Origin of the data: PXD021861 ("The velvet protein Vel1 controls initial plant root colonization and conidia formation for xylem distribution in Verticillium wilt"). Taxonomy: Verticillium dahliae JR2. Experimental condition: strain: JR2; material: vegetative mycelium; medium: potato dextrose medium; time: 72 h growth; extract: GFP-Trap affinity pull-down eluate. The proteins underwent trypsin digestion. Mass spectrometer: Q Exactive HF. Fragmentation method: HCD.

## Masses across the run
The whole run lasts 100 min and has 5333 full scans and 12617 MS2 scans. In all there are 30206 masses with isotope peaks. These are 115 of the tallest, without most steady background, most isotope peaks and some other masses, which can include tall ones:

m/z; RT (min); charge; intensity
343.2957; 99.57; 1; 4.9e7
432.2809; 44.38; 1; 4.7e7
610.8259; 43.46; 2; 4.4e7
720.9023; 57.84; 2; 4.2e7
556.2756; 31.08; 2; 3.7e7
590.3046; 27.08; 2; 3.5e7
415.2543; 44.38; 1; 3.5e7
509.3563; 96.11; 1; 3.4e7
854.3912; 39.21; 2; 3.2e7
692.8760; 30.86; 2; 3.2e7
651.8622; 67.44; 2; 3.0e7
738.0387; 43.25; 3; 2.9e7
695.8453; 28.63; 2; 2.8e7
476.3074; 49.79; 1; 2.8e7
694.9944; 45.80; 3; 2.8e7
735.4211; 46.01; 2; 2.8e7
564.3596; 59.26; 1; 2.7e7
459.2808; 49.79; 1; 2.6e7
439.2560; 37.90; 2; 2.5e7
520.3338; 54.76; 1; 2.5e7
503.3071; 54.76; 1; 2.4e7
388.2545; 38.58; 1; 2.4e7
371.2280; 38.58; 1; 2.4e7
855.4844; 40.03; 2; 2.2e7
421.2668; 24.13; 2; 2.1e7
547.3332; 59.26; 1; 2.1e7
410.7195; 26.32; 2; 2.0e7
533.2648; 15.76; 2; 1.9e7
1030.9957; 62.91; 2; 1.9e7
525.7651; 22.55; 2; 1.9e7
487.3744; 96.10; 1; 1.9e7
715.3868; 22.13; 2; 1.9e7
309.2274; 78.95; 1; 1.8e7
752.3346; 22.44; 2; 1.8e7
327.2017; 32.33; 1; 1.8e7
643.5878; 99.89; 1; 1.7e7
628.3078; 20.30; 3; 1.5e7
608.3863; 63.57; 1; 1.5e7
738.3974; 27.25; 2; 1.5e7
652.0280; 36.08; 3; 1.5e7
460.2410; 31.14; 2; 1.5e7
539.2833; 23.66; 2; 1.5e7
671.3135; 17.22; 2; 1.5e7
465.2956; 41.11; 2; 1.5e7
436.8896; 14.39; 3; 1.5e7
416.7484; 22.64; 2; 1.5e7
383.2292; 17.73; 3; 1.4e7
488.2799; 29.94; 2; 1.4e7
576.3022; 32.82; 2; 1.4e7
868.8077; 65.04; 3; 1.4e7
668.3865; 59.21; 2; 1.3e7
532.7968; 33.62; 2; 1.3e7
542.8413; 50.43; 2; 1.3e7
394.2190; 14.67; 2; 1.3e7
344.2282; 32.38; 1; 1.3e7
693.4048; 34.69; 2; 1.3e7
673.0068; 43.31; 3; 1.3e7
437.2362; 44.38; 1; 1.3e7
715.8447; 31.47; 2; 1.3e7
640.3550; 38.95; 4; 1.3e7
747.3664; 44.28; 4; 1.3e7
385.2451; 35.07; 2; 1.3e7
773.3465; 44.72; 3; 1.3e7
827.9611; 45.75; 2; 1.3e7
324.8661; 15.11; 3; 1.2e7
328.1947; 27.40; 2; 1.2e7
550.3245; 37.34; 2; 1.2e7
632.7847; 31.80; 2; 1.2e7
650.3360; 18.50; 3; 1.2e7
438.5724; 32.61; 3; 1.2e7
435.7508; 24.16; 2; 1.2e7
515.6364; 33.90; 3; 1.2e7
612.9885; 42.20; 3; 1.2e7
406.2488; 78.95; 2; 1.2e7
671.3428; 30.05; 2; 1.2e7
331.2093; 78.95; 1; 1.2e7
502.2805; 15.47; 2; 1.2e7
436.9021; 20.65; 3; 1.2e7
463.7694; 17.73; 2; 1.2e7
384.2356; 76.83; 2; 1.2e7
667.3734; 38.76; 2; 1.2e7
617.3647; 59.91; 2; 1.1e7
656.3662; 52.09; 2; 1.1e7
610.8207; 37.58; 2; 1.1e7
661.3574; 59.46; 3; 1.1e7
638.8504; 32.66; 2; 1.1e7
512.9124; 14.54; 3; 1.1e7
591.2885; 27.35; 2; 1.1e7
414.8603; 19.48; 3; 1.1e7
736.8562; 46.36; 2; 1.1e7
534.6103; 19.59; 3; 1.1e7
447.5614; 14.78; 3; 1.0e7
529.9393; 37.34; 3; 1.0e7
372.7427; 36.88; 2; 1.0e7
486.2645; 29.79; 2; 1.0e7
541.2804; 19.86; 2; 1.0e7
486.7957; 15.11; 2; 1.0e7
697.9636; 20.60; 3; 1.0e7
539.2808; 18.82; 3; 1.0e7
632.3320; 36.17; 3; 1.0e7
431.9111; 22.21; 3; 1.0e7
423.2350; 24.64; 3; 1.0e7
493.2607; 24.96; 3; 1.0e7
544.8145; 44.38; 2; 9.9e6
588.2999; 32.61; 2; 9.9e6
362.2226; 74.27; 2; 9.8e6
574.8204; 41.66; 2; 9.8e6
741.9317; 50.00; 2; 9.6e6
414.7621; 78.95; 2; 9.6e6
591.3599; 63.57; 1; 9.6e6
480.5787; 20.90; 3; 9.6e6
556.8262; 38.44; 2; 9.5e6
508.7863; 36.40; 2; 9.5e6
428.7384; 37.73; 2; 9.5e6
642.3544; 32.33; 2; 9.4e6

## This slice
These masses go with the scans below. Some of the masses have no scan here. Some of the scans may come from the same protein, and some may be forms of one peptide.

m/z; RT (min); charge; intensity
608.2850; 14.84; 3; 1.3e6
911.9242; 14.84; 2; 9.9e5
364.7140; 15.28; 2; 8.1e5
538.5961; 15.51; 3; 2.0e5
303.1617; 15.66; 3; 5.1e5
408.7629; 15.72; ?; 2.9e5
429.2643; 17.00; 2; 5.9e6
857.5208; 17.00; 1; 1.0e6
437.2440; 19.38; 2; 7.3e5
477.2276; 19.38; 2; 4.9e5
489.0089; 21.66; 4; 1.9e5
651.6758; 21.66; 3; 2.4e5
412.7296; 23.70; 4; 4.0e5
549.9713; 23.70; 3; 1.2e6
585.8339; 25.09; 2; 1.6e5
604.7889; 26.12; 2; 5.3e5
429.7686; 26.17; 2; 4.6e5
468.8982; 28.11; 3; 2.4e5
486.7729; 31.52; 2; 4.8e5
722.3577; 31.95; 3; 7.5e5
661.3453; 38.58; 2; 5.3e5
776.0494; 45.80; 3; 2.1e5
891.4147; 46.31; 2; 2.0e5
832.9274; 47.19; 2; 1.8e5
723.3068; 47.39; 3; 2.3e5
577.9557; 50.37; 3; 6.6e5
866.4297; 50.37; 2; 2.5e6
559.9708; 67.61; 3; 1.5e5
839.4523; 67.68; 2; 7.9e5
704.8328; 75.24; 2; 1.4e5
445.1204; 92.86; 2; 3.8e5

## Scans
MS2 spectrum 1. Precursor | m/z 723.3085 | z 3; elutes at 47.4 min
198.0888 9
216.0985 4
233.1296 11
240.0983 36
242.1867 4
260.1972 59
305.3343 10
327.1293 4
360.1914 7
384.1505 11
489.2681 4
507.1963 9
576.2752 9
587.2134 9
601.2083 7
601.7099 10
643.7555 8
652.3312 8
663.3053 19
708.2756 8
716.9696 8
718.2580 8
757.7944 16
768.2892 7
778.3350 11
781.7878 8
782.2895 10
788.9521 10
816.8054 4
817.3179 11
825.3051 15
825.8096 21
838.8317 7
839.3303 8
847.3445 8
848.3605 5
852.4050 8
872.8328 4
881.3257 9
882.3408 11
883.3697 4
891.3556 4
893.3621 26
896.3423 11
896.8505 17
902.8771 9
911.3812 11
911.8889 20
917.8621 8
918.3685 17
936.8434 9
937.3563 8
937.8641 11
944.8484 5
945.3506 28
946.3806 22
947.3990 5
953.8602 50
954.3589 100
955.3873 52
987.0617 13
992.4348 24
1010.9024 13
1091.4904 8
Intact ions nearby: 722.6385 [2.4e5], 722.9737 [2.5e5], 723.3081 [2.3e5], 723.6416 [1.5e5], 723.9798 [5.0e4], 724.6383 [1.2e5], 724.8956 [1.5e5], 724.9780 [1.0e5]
Top candidate: SDDDLGDVPYVVDDSGSGAER (high)
Protein: Uncharacterized protein (VDGE_04445, A0A366PCI4)
Fragment matches: 893.3621 is y9 | 992.4348 is y10 | 663.3053 is y7 | 778.3350 is y8 | 817.3179 is b8 | 576.2752 is y6 | 1091.4904 is y11 | 718.2580 is b7

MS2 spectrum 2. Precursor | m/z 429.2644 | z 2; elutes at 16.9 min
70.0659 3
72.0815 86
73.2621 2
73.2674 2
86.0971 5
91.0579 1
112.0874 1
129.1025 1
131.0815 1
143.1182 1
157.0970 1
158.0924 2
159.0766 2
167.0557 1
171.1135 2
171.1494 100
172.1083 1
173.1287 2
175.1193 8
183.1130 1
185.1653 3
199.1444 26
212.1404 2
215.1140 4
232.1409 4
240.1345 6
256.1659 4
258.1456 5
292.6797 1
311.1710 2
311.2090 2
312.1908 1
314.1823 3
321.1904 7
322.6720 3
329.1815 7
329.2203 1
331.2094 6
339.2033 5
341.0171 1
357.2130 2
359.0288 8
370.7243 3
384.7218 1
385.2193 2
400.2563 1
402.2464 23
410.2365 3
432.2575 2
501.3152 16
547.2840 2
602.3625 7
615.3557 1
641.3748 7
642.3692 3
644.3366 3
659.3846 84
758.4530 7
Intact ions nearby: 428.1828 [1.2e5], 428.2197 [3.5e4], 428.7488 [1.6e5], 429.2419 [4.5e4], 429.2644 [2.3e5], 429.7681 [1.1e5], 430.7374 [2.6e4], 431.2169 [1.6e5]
Top candidate: VVGTVAVGR (very high)
Protein: Formate dehydrogenase (BJF96_g1329, A0AA44WQ41)
Fragment matches: 171.1494 is a2 | 72.0815 is imm(V) | 659.3846 is y7 | 199.1444 is b2 | 402.2464 is y4 | 501.3152 is y5 | 175.1193 is y1 | 641.3748 is y7-H2O | 758.4530 is y8 | 329.1815 is int(GTVA) | 602.3625 is y6 | 321.1904 is y7-H2O++ | 331.2094 is y3 | 240.1345 is int(VGT-H2O) | 339.2033 is b4-H2O | 258.1456 is int(VGT) | 232.1409 is y2 | 256.1659 is b3 | 215.1140 is y2-NH3 | 314.1823 is y3-NH3 | 370.7243 is y8-H2O++ | 385.2193 is y4-NH3 | 357.2130 is b4 | 171.1135 is int(VA) | 158.0924 is y1-NH3 | 159.0766 is int(GT) | 157.0970 is int(VG) | 129.1025 is int(VG-CO) | 292.6797 is y6-H2O++ | 112.0874 is imm(R-NH3) | 143.1182 is int(VA-CO) | 131.0815 is int(GT-CO) | 329.2203 is a4

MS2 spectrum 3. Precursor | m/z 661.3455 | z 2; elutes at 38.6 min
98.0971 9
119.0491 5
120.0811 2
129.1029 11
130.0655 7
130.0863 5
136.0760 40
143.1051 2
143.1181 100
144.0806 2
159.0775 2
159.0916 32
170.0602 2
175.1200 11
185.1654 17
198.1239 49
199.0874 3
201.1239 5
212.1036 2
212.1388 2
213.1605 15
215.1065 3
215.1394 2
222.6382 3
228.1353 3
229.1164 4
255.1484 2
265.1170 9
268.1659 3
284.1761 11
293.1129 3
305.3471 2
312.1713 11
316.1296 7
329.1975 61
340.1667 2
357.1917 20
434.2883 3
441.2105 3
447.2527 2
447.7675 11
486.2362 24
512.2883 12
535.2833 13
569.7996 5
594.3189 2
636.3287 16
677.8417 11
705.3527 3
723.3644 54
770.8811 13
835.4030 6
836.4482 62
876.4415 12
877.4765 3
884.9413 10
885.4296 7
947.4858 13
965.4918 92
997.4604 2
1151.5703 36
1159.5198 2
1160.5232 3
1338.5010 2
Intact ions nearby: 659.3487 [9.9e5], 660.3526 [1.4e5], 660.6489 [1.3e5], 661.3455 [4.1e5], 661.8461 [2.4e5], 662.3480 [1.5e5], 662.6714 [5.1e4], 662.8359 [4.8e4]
Top candidate: (cam)-LWELSTGTTTR (moderate)
Protein: Uncharacterized protein (BJF96_g993, A0A2J8FT54), if the peptide is right
Fragment matches: 143.1181 is a1 | 965.4918 is y9 | 836.4482 is y8 | 329.1975 is a2 | 723.3644 is y7 | 1151.5703 is y10 | 159.0916 is imm(W) | 486.2362 is b3 | 357.1917 is b2 | 636.3287 is y6 | 535.2833 is y5 | 947.4858 is y9-H2O | 175.1200 is y1 | 316.1296 is int(WE) | 201.1239 is int(LS) | 705.3527 is y7-H2O | 159.0775 is int(TG)

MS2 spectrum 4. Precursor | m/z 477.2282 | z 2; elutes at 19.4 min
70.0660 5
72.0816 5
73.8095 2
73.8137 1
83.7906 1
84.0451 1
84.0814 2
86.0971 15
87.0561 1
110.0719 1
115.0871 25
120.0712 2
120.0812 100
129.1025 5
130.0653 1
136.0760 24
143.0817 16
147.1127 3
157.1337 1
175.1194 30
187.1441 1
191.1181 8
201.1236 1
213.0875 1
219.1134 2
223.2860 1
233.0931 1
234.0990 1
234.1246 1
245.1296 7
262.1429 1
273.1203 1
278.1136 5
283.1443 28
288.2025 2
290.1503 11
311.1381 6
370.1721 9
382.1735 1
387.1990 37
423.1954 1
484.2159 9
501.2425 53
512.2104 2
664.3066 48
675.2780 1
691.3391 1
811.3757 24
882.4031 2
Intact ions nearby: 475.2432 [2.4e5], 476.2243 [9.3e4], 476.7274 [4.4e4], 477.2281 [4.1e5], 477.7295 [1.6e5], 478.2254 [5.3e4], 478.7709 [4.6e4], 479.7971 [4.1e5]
Top candidate: AAFYNPDR (very high)
Protein: UV excision repair protein RAD23 (BJF96_g8886, A0A2J8FGP0)
Fragment matches: 120.0812 is imm(F) | 501.2425 is y4 | 664.3066 is b6 | 387.1990 is y3 | 175.1194 is y1 | 283.1443 is int(FY-CO) | 115.0871 is a2 | 136.0760 is imm(Y) | 811.3757 is y6 | 143.0817 is b2 | 290.1503 is b3 | 484.2159 is y4-NH3 | 370.1721 is y3-NH3 | 191.1181 is int(AF-CO) | 311.1381 is int(FY) | 70.0660 is imm(P) | 278.1136 is int(YN) | 219.1134 is int(AF) | 882.4031 is y7 | 87.0561 is imm(N) | 382.1735 is int(AFY) | 273.1203 is y2-NH3 | 213.0875 is int(PD)

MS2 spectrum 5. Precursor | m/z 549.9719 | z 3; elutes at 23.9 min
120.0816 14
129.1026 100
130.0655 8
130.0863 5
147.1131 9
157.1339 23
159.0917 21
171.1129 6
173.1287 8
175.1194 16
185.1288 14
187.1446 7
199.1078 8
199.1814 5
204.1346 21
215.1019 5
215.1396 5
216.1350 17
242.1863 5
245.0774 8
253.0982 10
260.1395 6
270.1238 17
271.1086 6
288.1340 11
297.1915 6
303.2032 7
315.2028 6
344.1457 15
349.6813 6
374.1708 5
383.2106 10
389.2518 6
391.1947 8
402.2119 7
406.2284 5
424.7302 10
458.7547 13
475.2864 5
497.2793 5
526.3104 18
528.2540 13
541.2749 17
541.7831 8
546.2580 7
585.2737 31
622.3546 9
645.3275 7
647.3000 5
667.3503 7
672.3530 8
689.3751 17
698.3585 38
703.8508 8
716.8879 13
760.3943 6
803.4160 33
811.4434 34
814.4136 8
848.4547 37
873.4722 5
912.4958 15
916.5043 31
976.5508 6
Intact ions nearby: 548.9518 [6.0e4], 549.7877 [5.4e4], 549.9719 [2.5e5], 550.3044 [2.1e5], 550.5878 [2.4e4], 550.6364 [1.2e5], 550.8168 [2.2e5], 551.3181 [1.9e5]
Top candidate: SKVDELKPEFTAVGK (very high)
Protein: Uncharacterized protein (BJF96_g993, A0A2J8FT54)
Fragment matches: 129.1026 is y1-H2O | 848.4547 is y8 | 204.1346 is y2 | 216.1350 is b2 | 344.1457 is int(VDE) | 120.0816 is imm(F) | 716.8879 is y13++ | 424.7302 is y8++ | 147.1131 is y1 | 622.3546 is y6 | 672.3530 is b6 | 199.1078 is b2-NH3 | 667.3503 is y12++ | 303.2032 is y3 | 645.3275 is int(PEFTAV) | 546.2580 is int(PEFTA) | 315.2028 is b3 | 297.1915 is b3-H2O | 976.5508 is y9 | 130.0863 is y1-NH3 | 374.1708 is int(PEF) | 475.2864 is y5

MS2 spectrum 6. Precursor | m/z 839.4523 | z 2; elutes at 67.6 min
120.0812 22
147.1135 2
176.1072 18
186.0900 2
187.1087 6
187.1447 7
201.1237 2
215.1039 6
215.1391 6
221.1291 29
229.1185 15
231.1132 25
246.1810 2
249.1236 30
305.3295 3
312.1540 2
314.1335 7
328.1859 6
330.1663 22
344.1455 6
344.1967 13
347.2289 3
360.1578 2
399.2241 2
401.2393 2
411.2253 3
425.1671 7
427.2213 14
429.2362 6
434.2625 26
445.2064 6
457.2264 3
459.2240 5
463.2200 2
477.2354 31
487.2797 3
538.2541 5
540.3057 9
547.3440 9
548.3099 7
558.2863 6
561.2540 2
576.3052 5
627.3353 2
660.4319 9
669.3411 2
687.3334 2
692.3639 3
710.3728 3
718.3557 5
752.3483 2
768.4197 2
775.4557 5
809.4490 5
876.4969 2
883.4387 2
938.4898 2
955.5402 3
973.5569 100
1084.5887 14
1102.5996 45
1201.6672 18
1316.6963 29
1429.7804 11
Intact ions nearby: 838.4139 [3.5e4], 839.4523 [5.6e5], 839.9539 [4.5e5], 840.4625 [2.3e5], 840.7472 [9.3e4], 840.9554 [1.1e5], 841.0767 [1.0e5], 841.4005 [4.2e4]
Top candidate: FTLDVEPTDLISTVK (very high)
Protein: UV excision repair protein RAD23 (BJF96_g8886, A0A2J8FGP0)
Fragment matches: 973.5569 is y9 | 1102.5996 is y10 | 477.2354 is b4 | 249.1236 is b2 | 1316.6963 is y12 | 221.1291 is a2 | 434.2625 is y4 | 231.1132 is b2-H2O | 120.0812 is imm(F) | 330.1663 is int(TLD) | 1201.6672 is y11 | 229.1185 is int(LD) | 427.2213 is int(VEPT) | 1084.5887 is y10-H2O | 344.1967 is b3-H2O | 1429.7804 is y13 | 540.3057 is int(PTDLI) | 547.3440 is y5 | 660.4319 is y6 | 187.1447 is int(TL-CO) | 314.1335 is int(PTD) | 548.3099 is a5 | 429.2362 is int(TLDV) | 215.1391 is int(TL) | 187.1087 is int(DV-CO) | 215.1039 is int(DV) | 328.1859 is int(LDV) | 344.1455 is int(DVE) | 576.3052 is b5 | 775.4557 is y7 | 459.2240 is b4-H2O | 955.5402 is y9-H2O | 487.2797 is y9++ | 457.2264 is int(LDVE) | 347.2289 is y3 | 147.1135 is y1 | 627.3353 is int(PTDLIS) | 401.2393 is int(ISTV) | 201.1237 is int(IS) | 312.1540 is int(TLD-H2O) | 687.3334 is b6-H2O | 876.4969 is y8 | 246.1810 is y2

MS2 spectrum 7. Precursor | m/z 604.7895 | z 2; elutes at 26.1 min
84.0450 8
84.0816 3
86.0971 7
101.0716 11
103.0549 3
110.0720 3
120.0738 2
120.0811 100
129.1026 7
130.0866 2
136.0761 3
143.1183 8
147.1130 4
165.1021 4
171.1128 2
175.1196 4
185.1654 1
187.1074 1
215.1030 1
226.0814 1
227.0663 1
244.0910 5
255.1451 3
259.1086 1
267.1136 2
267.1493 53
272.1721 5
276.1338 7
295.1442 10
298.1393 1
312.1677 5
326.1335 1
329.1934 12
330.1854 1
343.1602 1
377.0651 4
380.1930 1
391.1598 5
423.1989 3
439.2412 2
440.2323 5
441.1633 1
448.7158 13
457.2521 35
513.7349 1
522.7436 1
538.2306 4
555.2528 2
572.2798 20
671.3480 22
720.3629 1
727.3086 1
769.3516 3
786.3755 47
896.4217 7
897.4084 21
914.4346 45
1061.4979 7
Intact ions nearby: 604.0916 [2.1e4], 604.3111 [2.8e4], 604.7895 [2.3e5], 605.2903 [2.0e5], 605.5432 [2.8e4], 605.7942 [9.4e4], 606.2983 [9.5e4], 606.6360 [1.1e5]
Top candidate: FFQDVDQGPR (very high)
Protein: acylphosphatase (BJF96_g7821, A0AA44WCA7)
Fragment matches: 120.0811 is imm(F) | 267.1493 is a2 | 786.3755 is y7 | 914.4346 is y8 | 457.2521 is y4 | 671.3480 is y6 | 897.4084 is y8-NH3 | 572.2798 is y5 | 448.7158 is y8-H2O++ | 329.1934 is y3 | 101.0716 is imm(Q) | 295.1442 is b2 | 84.0450 is imm(Q-NH3) | 896.4217 is y8-H2O | 276.1338 is int(FQ) | 1061.4979 is y9 | 244.0910 is int(QD) | 391.1598 is int(FQD) | 272.1721 is y2 | 312.1677 is y3-NH3 | 538.2306 is b4 | 175.1196 is y1 | 423.1989 is b3 | 255.1451 is y2-NH3 | 769.3516 is y7-NH3 | 555.2528 is y5-NH3 | 439.2412 is y4-H2O | 215.1030 is int(DV) | 343.1602 is int(QDV) | 187.1074 is int(DV-CO) | 522.7436 is y9-NH3++

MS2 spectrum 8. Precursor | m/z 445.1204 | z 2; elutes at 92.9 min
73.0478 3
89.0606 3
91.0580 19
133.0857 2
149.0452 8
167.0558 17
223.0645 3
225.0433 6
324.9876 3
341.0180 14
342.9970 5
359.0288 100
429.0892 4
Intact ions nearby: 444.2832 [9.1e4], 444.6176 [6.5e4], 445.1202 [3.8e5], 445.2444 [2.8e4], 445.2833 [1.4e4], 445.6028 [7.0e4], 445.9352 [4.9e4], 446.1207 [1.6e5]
Top candidate: no peptide assigned

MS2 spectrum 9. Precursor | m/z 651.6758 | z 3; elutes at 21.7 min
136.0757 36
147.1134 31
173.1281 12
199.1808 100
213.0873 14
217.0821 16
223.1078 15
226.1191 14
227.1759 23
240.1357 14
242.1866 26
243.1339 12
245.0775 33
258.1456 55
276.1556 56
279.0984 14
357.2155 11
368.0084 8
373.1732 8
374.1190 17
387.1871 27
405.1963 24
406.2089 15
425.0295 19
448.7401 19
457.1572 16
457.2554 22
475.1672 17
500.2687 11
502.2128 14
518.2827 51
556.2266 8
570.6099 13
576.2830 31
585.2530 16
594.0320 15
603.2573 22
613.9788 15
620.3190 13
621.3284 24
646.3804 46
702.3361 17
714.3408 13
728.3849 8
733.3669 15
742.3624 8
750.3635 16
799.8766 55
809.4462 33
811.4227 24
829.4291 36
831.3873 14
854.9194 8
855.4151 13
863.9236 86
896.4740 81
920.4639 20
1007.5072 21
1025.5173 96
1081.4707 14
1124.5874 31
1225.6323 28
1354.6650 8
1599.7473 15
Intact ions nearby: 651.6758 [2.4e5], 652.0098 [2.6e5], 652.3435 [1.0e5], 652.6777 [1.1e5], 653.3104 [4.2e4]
Top candidate: ILKDEETVESYKIEEK (very high)
Protein: UV excision repair protein RAD23 (BJF96_g8886, A0A2J8FGP0)
Fragment matches: 199.1808 is a2 | 1025.5173 is y8 | 863.9236 is y14++ | 896.4740 is y7 | 276.1556 is y2 | 799.8766 is y13++ | 258.1456 is y2-H2O | 518.2827 is y4 | 646.3804 is y5 | 829.4291 is b7 | 136.0757 is imm(Y) | 809.4462 is y6 | 245.0775 is int(DE) | 576.2830 is y14+++ | 1124.5874 is y9 | 147.1134 is y1 | 1225.6323 is y10 | 387.1871 is y3-H2O | 242.1866 is int(LK) | 405.1963 is y3 | 811.4227 is b7-H2O | 227.1759 is b2 | 1007.5072 is y8-H2O | 920.4639 is y15++ | 448.7401 is y7++ | 475.1672 is int(DEET) | 374.1190 is int(DEE) | 217.0821 is int(ES) | 613.9788 is y15+++ | 502.2128 is int(KDEE) | 855.4151 is y14-NH3++ | 243.1339 is int(IE) | 357.2155 is int(LKD) | 500.2687 is y4-H2O | 728.3849 is b6 | 1354.6650 is y11 | 742.3624 is y12++ | 854.9194 is y14-H2O++ | 373.1732 is int(KDE)

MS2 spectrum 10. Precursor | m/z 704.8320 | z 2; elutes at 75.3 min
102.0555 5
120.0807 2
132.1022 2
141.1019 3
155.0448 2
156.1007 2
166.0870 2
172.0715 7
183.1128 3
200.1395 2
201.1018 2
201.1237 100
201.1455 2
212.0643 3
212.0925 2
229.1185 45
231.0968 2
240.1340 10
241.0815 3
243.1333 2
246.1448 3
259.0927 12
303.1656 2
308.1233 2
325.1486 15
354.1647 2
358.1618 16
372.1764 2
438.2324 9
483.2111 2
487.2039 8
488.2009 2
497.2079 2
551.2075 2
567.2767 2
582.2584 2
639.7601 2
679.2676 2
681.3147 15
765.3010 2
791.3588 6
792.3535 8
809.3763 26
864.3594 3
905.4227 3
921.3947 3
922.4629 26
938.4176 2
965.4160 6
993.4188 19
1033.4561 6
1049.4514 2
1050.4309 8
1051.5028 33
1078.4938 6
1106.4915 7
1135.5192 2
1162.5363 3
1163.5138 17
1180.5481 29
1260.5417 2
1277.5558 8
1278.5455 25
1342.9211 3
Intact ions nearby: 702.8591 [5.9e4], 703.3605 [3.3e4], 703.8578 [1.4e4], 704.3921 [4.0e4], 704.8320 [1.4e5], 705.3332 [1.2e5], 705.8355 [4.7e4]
Top candidate: DLEELQNEIGNI with a sodium ion in place of a proton (+21.982 Da) (unlocalised) (high)
Protein: Tropomyosin (BJF96_g1428, A0A2J8D5W4)
Fragment matches: 201.1237 is a2 | 229.1185 is b2 | 1051.5028 is y9 | 1180.5481 is y10 | 922.4629 is y8 | 809.3763 is y7 | 993.4188 is b8 | 1163.5138 is b10 | 358.1618 is b3 | 681.3147 is y6 | 259.0927 is int(EE) | 487.2039 is b4 | 792.3535 is y7-NH3 | 1277.5558 is b11 | 1106.4915 is b9 | 172.0715 is int(GN) | 965.4160 is a8 | 791.3588 is y7-H2O | 102.0555 is imm(E) | 246.1448 is y2 | 1162.5363 is y10-H2O | 241.0815 is int(EE-H2O) | 905.4227 is y8-NH3 | 231.0968 is int(EE-CO) | 243.1333 is int(LE) | 567.2767 is y5 | 303.1656 is y3 | 1135.5192 is a10 | 1260.5417 is b11-NH3 | 372.1764 is int(LEE) | 132.1022 is y1 | 354.1647 is int(LEE-H2O)

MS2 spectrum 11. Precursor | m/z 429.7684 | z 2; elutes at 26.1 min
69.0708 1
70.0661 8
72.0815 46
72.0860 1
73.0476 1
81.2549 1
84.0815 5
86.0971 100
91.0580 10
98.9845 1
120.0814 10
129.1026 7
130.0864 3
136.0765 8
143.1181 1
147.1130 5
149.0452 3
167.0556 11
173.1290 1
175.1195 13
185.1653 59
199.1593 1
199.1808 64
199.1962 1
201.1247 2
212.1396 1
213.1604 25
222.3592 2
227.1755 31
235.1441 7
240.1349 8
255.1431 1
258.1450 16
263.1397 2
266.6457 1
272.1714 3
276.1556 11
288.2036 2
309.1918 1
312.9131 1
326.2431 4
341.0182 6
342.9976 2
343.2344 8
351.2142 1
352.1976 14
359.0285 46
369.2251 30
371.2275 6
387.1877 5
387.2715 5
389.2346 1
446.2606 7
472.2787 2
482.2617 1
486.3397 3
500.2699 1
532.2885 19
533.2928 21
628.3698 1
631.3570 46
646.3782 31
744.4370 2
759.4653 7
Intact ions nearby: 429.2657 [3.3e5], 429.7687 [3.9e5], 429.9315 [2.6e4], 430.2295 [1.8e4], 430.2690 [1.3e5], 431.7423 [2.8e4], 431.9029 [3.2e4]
Top candidate: VLLSGIEK (very high)
Protein: Uncharacterized protein (VDGE_04445, A0A366PCI4)
Fragment matches: 86.0971 is imm(L/I) | 199.1808 is int(LL-CO) | 185.1653 is a2 | 72.0815 is imm(V) | 646.3782 is y6 | 227.1755 is int(LL) | 213.1604 is b2 | 533.2928 is y5 | 258.1450 is y2-H2O | 276.1556 is y2 | 759.4653 is y7 | 446.2606 is y4 | 129.1026 is y1-H2O | 371.2275 is y3-H2O | 84.0815 is imm(K-NH3) | 147.1130 is y1 | 387.1877 is int(SGIE) | 326.2431 is b3 | 130.0864 is y1-NH3 | 201.1247 is int(LS) | 628.3698 is y6-H2O | 173.1290 is int(LS-CO)

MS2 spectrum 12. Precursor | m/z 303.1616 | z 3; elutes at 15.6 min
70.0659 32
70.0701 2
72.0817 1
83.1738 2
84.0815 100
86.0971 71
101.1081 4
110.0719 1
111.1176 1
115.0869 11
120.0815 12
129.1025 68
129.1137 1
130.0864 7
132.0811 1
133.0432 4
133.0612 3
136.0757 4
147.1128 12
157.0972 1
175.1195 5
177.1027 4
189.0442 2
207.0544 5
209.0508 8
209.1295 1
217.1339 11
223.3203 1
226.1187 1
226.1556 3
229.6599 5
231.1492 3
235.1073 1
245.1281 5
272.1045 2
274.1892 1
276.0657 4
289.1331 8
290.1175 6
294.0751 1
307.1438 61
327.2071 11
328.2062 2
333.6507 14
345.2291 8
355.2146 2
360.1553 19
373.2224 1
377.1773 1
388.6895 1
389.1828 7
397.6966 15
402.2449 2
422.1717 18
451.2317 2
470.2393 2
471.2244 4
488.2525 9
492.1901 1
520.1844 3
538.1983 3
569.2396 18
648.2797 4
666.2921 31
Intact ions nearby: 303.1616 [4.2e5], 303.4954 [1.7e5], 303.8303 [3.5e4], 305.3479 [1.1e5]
Top candidate: LKPFDC(cam)K (very high)
Protein: Formate dehydrogenase (BJF96_g1329, A0AA44WQ41)
Fragment matches: 84.0815 is imm(K-NH3) | 86.0971 is imm(L/I) | 129.1025 is y1-H2O | 307.1438 is y2 | 70.0659 is imm(P) | 666.2921 is y5 | 360.1553 is int(PFD) | 422.1717 is y3 | 569.2396 is y4 | 397.6966 is y6++ | 333.6507 is y5++ | 120.0815 is imm(F) | 147.1128 is y1 | 217.1339 is int(PF-CO) | 488.2525 is int(KPFD) | 289.1331 is y2-H2O | 130.0864 is y1-NH3 | 389.1828 is y6-NH3++ | 290.1175 is y2-NH3 | 245.1281 is int(PF) | 133.0432 is imm(C(cam)) | 101.1081 is imm(K) | 648.2797 is y5-H2O | 276.0657 is int(DC(cam)) | 226.1556 is int(KP) | 520.1844 is int(PFDC(cam)) | 388.6895 is y6-H2O++ | 373.2224 is int(KPF)

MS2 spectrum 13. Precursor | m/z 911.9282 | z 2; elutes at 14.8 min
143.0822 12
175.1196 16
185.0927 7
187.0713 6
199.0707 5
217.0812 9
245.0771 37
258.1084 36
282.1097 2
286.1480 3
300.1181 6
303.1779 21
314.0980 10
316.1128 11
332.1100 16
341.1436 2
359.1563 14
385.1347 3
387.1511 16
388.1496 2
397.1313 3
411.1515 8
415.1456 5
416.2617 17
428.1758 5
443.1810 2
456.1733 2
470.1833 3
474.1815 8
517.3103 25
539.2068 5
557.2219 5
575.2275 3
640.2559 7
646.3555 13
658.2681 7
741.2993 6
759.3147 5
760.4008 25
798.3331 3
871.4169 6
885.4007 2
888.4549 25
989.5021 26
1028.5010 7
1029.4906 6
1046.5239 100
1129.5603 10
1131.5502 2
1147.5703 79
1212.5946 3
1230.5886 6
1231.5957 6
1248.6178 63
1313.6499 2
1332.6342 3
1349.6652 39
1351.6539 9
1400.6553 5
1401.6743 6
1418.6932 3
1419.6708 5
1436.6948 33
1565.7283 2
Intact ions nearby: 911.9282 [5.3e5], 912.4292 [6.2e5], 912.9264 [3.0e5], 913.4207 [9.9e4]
Top candidate: AADESTTTGTQNETLQR (very high)
Protein: Tropomyosin (BJF96_g1428, A0A2J8D5W4)
Fragment matches: 1046.5239 is y9 | 1147.5703 is y10 | 1248.6178 is y11 | 1349.6652 is y12 | 245.0771 is int(DE) | 258.1084 is b3 | 1436.6948 is y13 | 989.5021 is y8 | 888.4549 is y7 | 760.4008 is y6 | 517.3103 is y4 | 303.1779 is y2 | 416.2617 is y3 | 332.1100 is int(DES) | 387.1511 is b4 | 175.1196 is y1 | 359.1563 is a4 | 646.3555 is y5 | 143.0822 is b2 | 316.1128 is int(ADE) | 1129.5603 is y10-H2O | 314.0980 is int(DES-H2O) | 217.0812 is int(ES) | 474.1815 is b5 | 658.2681 is b7-H2O | 1029.4906 is y9-NH3 | 1231.5957 is y11-NH3 | 187.0713 is int(AD) | 199.0707 is int(ES-H2O) | 1419.6708 is y13-NH3 | 759.3147 is b8-H2O | 557.2219 is b6-H2O | 575.2275 is b6 | 1332.6342 is y12-NH3 | 1418.6932 is y13-H2O | 286.1480 is y2-NH3 | 456.1733 is b5-H2O | 1565.7283 is y14

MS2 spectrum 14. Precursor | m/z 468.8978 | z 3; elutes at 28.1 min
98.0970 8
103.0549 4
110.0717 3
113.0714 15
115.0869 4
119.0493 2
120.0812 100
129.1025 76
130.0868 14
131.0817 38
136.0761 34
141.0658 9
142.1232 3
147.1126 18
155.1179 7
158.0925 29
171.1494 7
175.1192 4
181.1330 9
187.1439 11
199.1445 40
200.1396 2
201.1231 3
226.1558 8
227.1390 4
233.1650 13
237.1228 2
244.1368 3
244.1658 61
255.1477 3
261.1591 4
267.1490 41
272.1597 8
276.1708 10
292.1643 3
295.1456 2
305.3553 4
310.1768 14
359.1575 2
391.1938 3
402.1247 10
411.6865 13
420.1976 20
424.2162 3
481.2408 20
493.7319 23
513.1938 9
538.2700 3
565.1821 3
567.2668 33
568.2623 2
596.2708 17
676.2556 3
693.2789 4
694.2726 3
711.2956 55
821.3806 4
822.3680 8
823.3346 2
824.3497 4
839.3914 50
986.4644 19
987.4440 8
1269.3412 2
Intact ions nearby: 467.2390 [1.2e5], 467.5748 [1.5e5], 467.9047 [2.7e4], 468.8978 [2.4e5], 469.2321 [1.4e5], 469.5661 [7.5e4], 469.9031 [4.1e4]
Top candidate: no peptide assigned

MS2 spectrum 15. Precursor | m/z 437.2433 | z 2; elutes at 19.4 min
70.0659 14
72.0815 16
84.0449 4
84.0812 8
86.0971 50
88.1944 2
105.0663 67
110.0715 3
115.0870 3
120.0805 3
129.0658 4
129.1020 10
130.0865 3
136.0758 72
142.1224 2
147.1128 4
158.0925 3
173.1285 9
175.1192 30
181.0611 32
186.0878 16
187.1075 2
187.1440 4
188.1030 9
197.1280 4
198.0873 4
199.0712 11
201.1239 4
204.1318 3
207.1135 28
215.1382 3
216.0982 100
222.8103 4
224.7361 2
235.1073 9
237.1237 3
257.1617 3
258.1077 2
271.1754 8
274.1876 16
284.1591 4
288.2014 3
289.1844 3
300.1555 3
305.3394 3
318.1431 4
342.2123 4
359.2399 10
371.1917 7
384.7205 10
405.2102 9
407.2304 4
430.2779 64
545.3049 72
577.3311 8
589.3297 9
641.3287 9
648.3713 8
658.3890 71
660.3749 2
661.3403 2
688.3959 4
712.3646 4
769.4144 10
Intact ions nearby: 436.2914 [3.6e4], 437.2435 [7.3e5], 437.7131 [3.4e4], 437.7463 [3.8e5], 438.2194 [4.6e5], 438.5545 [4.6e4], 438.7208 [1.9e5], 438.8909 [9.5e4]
Top candidate: SQIDAALR (very high)
Protein: UV excision repair protein RAD23 (BJF96_g8886, A0A2J8FGP0)
Fragment matches: 216.0982 is b2 | 545.3049 is y5 | 658.3890 is y6 | 430.2779 is y4 | 86.0971 is imm(L/I) | 175.1192 is y1 | 199.0712 is b2-NH3 | 359.2399 is y3 | 384.7205 is y7-H2O++ | 769.4144 is y7-NH3 | 188.1030 is a2 | 271.1754 is y2-NH3 | 371.1917 is int(IDAA) | 84.0449 is imm(Q-NH3) | 198.0873 is b2-H2O | 342.2123 is y3-NH3 | 288.2014 is y2 | 158.0925 is y1-NH3 | 300.1555 is int(IDA) | 258.1077 is int(DAA)

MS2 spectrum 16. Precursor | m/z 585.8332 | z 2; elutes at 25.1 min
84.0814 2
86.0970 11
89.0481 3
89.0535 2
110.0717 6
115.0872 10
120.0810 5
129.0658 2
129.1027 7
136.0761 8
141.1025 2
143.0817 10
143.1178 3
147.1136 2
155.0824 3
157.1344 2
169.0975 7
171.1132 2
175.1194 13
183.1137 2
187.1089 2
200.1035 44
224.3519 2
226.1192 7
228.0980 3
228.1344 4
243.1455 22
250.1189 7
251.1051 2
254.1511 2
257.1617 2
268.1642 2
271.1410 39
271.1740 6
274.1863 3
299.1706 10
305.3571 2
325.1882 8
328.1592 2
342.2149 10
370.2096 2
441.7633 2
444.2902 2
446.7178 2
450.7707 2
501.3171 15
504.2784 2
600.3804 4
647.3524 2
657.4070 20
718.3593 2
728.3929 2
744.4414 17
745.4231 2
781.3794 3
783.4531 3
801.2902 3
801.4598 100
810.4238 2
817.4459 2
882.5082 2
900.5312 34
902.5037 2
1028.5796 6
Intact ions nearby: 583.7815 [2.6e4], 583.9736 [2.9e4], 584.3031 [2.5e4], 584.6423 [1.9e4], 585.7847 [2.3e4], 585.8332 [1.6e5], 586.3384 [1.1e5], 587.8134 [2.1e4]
Top candidate: AAGAVGSGVGGLVR (very high)
Protein: Uncharacterized protein (VDGE_04445, A0A366PCI4)
Fragment matches: 801.4598 is y9 | 200.1035 is b3 | 271.1410 is b4 | 900.5312 is y10 | 243.1455 is a4 | 657.4070 is y7 | 744.4414 is y8 | 501.3171 is y5 | 175.1194 is y1 | 86.0970 is imm(L/I) | 115.0872 is a2 | 143.0817 is b2 | 299.1706 is int(AGAV) | 342.2149 is a5 | 1028.5796 is y12 | 600.3804 is y6 | 228.1344 is int(GAV) | 274.1863 is y2 | 783.4531 is y9-H2O | 143.1178 is int(AV-CO) | 441.7633 is y10-H2O++ | 129.0658 is int(AG) | 370.2096 is b5 | 257.1617 is y2-NH3 | 444.2902 is y4 | 171.1132 is int(AV) | 882.5082 is y10-H2O | 450.7707 is y10++

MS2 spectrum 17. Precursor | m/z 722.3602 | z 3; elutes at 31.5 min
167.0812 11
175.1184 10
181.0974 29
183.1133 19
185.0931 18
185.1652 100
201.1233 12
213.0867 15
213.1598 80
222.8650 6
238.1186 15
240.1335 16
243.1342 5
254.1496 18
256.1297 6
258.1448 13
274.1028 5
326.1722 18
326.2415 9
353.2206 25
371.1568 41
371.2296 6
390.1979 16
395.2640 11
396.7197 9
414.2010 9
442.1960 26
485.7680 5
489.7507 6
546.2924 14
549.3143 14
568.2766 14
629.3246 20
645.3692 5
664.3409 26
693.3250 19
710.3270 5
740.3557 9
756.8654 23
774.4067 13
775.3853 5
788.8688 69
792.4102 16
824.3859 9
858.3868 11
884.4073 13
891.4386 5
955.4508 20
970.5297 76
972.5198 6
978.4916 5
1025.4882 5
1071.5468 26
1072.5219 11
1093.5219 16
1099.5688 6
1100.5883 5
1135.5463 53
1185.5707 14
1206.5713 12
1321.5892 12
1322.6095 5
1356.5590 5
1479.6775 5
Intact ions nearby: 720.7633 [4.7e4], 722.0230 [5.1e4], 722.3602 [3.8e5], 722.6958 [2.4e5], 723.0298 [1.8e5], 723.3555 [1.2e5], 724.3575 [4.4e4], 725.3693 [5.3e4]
Top candidate: LDQTERDIVDGEKDFQVR as its M+2 isotope (high)
Protein: acylphosphatase (BJF96_g7821, A0AA44WCA7)
Fragment matches: 664.3409 is y5 | 1093.5219 is y9 | 1185.5707 is b10 | 549.3143 is y4 | 201.1233 is a2 | 858.3868 is b7 | 175.1184 is y1 | 396.7197 is y6++ | 489.7507 is y8++ | 1025.4882 is y17++ | 978.4916 is y8

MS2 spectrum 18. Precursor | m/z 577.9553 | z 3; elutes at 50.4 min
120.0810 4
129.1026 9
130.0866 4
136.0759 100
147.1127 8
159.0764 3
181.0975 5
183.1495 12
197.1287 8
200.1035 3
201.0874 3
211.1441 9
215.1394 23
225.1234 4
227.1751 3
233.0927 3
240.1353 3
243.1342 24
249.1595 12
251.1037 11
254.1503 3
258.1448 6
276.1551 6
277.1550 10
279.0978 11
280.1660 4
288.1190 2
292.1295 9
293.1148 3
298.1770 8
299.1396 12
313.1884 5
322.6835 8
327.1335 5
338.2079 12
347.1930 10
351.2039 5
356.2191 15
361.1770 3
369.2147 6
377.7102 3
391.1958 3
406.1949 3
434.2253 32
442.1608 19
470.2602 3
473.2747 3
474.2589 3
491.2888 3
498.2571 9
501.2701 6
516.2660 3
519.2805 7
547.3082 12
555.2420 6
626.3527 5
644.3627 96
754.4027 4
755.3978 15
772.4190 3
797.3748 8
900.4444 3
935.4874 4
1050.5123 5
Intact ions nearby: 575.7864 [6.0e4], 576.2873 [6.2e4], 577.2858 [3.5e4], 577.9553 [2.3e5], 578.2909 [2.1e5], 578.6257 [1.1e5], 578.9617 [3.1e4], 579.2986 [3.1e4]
Top candidate: ELLYYDYQPLSAEK (very high)
Protein: Formate dehydrogenase (BJF96_g1329, A0AA44WQ41)
Fragment matches: 136.0759 is imm(Y) | 644.3627 is y6 | 434.2253 is y4 | 243.1342 is b2 | 215.1394 is a2 | 442.1608 is int(YYD) | 755.3978 is y7-NH3 | 356.2191 is b3 | 547.3082 is y5 | 183.1495 is int(PL-CO) | 249.1595 is int(LY-CO) | 299.1396 is int(YY-CO) | 338.2079 is b3-H2O | 279.0978 is int(YD) | 251.1037 is int(YD-CO) | 277.1550 is int(LY) | 347.1930 is y3 | 292.1295 is int(YQ) | 129.1026 is y1-H2O | 211.1441 is int(PL) | 498.2571 is int(PLSAE) | 322.6835 is y6++ | 298.1770 is int(PLS) | 797.3748 is b6 | 147.1127 is y1 | 519.2805 is b4 | 276.1551 is y2 | 369.2147 is int(PLSA) | 258.1448 is y2-H2O | 555.2420 is int(LYYD) | 501.2701 is b4-H2O | 626.3527 is y6-H2O | 327.1335 is int(YY) | 1050.5123 is y9 | 225.1234 is b2-H2O | 130.0866 is y1-NH3 | 935.4874 is y8 | 280.1660 is int(PLS-H2O) | 754.4027 is y7-H2O | 491.2888 is a4 | 772.4190 is y7 | 159.0764 is int(SA) | 227.1751 is int(LL) | 201.0874 is int(AE) | 377.7102 is y7-H2O++ | 288.1190 is int(SAE)

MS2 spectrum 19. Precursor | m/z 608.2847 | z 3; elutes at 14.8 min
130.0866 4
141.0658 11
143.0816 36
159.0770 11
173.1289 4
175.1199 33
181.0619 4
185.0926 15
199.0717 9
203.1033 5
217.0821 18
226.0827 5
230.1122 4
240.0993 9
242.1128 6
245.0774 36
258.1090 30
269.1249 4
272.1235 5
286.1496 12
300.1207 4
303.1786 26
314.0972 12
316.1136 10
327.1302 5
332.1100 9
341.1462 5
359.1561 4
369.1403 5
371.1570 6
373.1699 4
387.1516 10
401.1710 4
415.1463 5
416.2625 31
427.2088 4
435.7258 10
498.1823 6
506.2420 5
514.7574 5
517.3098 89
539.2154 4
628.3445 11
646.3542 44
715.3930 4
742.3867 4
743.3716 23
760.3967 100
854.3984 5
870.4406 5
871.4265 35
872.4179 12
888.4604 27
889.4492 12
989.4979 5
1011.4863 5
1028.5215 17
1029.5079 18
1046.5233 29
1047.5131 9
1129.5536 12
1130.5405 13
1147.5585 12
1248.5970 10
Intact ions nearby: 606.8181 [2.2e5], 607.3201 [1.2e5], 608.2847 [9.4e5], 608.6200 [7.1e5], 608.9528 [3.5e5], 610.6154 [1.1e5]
The same neutral mass as scan 13, at another charge and at about the same time. The peaks in common include that scan's y2, y3, y4, y5, y6, y7, y8 and y9.
Top candidate: AADESTTTGTQNETLQR (very high)
Protein: Tropomyosin (BJF96_g1428, A0A2J8D5W4)
Fragment matches: 760.3967 is y6 | 517.3098 is y4 | 646.3542 is y5 | 245.0774 is int(DE) | 143.0816 is b2 | 871.4265 is y7-NH3 | 175.1199 is y1 | 416.2625 is y3 | 258.1090 is b3 | 1046.5233 is y9 | 888.4604 is y7 | 303.1786 is y2 | 743.3716 is y6-NH3 | 217.0821 is int(ES) | 1028.5215 is y9-H2O | 185.0926 is int(TT-H2O) | 1130.5405 is y10-NH3 | 314.0972 is int(DES-H2O) | 286.1496 is y2-NH3 | 1129.5536 is y10-H2O | 159.0770 is int(TG) | 141.0658 is int(TG-H2O) | 628.3445 is y5-H2O | 387.1516 is b4 | 316.1136 is int(ADE) | 435.7258 is y7-H2O++ | 332.1100 is int(DES) | 199.0717 is int(ES-H2O) | 240.0993 is b3-H2O | 989.4979 is y8 | 203.1033 is int(TT) | 514.7574 is y9-H2O++ | 369.1403 is b4-H2O | 870.4406 is y7-H2O | 359.1561 is a4 | 742.3867 is y6-H2O | 230.1122 is a3

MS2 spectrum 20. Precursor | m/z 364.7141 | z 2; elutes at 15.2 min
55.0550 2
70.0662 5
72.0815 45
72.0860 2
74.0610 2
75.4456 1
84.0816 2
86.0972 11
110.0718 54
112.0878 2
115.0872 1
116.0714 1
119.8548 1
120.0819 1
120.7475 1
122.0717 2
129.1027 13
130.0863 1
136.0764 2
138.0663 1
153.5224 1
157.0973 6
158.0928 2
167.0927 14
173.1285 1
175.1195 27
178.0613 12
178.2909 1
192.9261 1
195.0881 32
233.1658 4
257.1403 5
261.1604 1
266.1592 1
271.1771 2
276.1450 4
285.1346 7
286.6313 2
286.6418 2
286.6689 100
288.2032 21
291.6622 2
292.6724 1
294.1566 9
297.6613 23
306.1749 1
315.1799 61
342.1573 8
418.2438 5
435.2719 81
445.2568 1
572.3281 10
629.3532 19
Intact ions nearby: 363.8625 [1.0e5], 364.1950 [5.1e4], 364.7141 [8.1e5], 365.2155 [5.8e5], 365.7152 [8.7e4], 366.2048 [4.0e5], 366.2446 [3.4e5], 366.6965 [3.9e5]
Top candidate: not identified

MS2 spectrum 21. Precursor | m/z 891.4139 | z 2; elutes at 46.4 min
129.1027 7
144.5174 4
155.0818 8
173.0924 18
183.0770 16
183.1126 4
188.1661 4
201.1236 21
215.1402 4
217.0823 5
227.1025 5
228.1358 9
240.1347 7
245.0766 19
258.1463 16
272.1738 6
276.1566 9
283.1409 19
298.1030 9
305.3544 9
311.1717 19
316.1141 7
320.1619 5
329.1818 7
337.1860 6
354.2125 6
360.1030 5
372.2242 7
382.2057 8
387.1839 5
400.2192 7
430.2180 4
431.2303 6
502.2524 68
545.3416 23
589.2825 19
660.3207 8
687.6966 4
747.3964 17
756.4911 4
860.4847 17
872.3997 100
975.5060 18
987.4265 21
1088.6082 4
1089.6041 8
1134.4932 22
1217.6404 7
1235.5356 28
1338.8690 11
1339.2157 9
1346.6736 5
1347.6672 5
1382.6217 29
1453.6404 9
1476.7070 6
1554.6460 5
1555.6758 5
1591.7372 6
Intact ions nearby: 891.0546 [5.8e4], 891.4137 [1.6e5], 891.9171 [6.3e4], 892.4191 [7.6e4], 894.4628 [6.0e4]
Top candidate: AGVTAFTFDPDASPEEK (very high)
Protein: Uncharacterized protein (VDGE_04445, A0A366PCI4)
Fragment matches: 872.3997 is y8 | 502.2524 is y4 | 1382.6217 is y12 | 1235.5356 is y11 | 1134.4932 is y10 | 987.4265 is y9 | 201.1236 is int(VT) | 311.1717 is b4-H2O | 589.2825 is y5 | 173.0924 is int(TA) | 258.1463 is y2-H2O | 1453.6404 is y13 | 228.1358 is b3 | 276.1566 is y2 | 382.2057 is b5-H2O | 155.0818 is int(TA-H2O) | 660.3207 is y6 | 400.2192 is b5 | 129.1027 is y1-H2O | 329.1818 is b4 | 372.2242 is a5 | 320.1619 is int(TAF) | 387.1839 is y3-H2O | 227.1025 is int(PE) | 183.1126 is int(VT-H2O)

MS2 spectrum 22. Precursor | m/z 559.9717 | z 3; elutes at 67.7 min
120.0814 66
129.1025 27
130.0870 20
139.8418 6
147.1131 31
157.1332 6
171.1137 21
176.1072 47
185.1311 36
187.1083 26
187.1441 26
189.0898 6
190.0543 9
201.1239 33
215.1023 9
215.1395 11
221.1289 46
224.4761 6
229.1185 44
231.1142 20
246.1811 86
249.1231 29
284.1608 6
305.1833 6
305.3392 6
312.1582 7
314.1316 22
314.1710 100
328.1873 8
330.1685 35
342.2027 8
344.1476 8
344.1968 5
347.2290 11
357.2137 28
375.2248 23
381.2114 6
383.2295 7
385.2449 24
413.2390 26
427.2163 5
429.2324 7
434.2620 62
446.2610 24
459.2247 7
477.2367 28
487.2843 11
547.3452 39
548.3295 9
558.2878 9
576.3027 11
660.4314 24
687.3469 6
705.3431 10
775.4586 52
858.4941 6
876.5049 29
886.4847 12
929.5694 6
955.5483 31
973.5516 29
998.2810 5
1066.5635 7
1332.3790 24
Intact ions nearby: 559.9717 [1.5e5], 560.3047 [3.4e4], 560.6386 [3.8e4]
The same neutral mass as scan 6, in a different charge state and at about the same time. Recurring here: scan 6's y3, y4, y5, y6, y7, y8, y9 and y9++.
Top candidate: FTLDVEPTDLISTVK (very high)
Protein: UV excision repair protein RAD23 (BJF96_g8886, A0A2J8FGP0)
Fragment matches: 246.1811 is y2 | 120.0814 is imm(F) | 434.2620 is y4 | 775.4586 is y7 | 221.1289 is a2 | 229.1185 is int(LD) | 547.3452 is y5 | 330.1685 is int(TLD) | 201.1239 is int(IS) | 955.5483 is y9-H2O | 147.1131 is y1 | 876.5049 is y8 | 249.1231 is b2 | 973.5516 is y9 | 477.2367 is b4 | 129.1025 is y1-H2O | 187.1083 is int(DV-CO) | 187.1441 is int(TL-CO) | 660.4314 is y6 | 130.0870 is y1-NH3 | 231.1142 is b2-H2O | 576.3027 is b5 | 487.2843 is y9++ | 215.1395 is int(TL) | 347.2290 is y3 | 705.3431 is b6 | 558.2878 is b5-H2O | 215.1023 is int(DV) | 344.1476 is int(DVE) | 328.1873 is int(LDV) | 342.2027 is int(DLI) | 312.1582 is int(TLD-H2O) | 459.2247 is b4-H2O | 429.2324 is int(TLDV) | 858.4941 is y8-H2O | 344.1968 is b3-H2O | 427.2163 is int(VEPT)

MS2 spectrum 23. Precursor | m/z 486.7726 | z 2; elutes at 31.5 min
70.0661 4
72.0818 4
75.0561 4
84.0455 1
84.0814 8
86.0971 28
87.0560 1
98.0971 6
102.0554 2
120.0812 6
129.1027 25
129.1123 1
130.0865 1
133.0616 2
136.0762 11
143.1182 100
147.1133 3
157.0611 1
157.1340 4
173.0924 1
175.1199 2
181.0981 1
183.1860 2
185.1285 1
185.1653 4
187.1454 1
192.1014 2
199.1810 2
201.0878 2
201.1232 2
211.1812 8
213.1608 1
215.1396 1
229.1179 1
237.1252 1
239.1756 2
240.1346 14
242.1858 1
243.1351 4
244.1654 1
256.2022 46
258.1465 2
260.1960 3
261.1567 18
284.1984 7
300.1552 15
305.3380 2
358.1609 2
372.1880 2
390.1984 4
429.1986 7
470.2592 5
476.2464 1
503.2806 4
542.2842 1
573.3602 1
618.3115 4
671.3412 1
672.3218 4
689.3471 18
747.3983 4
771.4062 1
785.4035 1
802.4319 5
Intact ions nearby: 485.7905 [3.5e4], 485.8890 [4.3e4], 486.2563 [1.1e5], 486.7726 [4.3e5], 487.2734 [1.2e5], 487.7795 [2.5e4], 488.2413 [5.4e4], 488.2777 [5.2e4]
Top candidate: IGIAGDDALK (very high)
Protein: Major facilitator superfamily (MFS) profile domain-containing protein (VDGE_07141, A0A444S1L3)
Fragment matches: 143.1182 is a2 | 256.2022 is a3 | 86.0971 is imm(L/I) | 129.1027 is y1-H2O | 689.3471 is y7 | 300.1552 is int(DAL) | 84.0814 is imm(K-NH3) | 284.1984 is b3 | 802.4319 is y8 | 618.3115 is y6 | 672.3218 is y7-NH3 | 157.1340 is int(IA-CO) | 260.1960 is y2 | 147.1133 is y1 | 130.0865 is y1-NH3 | 242.1858 is y2-H2O | 671.3412 is y7-H2O | 185.1285 is int(IA) | 785.4035 is y8-NH3

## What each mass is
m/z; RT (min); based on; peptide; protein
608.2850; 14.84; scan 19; AADESTTTGTQNETLQR; Tropomyosin (A0A2J8D5W4)
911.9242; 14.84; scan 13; AADESTTTGTQNETLQR; Tropomyosin (A0A2J8D5W4)
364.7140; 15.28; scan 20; not assigned; -
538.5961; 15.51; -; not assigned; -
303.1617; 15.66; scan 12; LKPFDC(cam)K; Formate dehydrogenase (A0AA44WQ41)
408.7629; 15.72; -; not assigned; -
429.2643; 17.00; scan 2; VVGTVAVGR; Formate dehydrogenase (A0AA44WQ41)
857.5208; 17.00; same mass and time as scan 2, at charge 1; VVGTVAVGR; Formate dehydrogenase (A0AA44WQ41)
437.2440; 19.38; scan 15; SQIDAALR; UV excision repair protein RAD23 (A0A2J8FGP0)
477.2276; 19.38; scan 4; AAFYNPDR; UV excision repair protein RAD23 (A0A2J8FGP0)
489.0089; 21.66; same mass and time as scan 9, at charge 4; ILKDEETVESYKIEEK; UV excision repair protein RAD23 (A0A2J8FGP0)
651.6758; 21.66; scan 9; ILKDEETVESYKIEEK; UV excision repair protein RAD23 (A0A2J8FGP0)
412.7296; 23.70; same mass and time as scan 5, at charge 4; SKVDELKPEFTAVGK; Uncharacterized protein (A0A2J8FT54)
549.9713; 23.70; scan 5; SKVDELKPEFTAVGK; Uncharacterized protein (A0A2J8FT54)
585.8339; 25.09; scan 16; AAGAVGSGVGGLVR; Uncharacterized protein (A0A366PCI4)
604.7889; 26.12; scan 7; FFQDVDQGPR; acylphosphatase (A0AA44WCA7)
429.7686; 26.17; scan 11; VLLSGIEK; Uncharacterized protein (A0A366PCI4)
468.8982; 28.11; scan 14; not assigned; -
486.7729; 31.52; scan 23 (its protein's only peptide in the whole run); IGIAGDDALK; Major facilitator superfamily (MFS) profile domain-containing protein (A0A444S1L3) (rests on one peptide)
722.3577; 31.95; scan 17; LDQTERDIVDGEKDFQVR as its M+2 isotope; acylphosphatase (A0AA44WCA7)
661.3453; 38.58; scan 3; (cam)-LWELSTGTTTR (uncertain); Uncharacterized protein (A0A2J8FT54), if the peptide is right
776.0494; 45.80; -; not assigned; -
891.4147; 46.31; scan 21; AGVTAFTFDPDASPEEK; Uncharacterized protein (A0A366PCI4)
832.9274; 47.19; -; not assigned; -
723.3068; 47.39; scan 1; SDDDLGDVPYVVDDSGSGAER; Uncharacterized protein (A0A366PCI4)
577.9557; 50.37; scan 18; ELLYYDYQPLSAEK; Formate dehydrogenase (A0AA44WQ41)
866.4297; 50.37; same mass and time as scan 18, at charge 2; ELLYYDYQPLSAEK; Formate dehydrogenase (A0AA44WQ41)
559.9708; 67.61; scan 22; FTLDVEPTDLISTVK; UV excision repair protein RAD23 (A0A2J8FGP0)
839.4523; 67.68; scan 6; FTLDVEPTDLISTVK; UV excision repair protein RAD23 (A0A2J8FGP0)
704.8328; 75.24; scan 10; DLEELQNEIGNI, carrying a sodium ion in place of a proton (+21.982 Da) at an undetermined site; Tropomyosin (A0A2J8D5W4)
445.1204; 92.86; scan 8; not assigned; -

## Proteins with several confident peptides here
- Scans 1, 11, 16 and 21: 4 peptides of Uncharacterized protein (VDGE_04445, A0A366PCI4). These scans cover residues 42-58, 762-769, 1244-1257 and 1411-1431 of its 1478 residues.
- Scans 2, 12 and 18: 3 peptides of Formate dehydrogenase (BJF96_g1329, A0AA44WQ41). These scans cover residues 167-175 and 184-204 of its 370 residues.
- Scans 4, 6, 9, 15 and 22: 4 peptides of UV excision repair protein RAD23 (BJF96_g8886, A0A2J8FGP0). These scans cover residues 13-27, 49-64 and 158-173 of its 394 residues.
- Scans 7 and 17: 2 peptides of acylphosphatase (BJF96_g7821, A0AA44WCA7). These scans cover residues 58-67 and 74-91 of its 91 residues.
- Scans 10, 13 and 19: 2 peptides of Tropomyosin (BJF96_g1428, A0A2J8D5W4). These scans cover residues 70-86 and 150-161 of its 161 residues.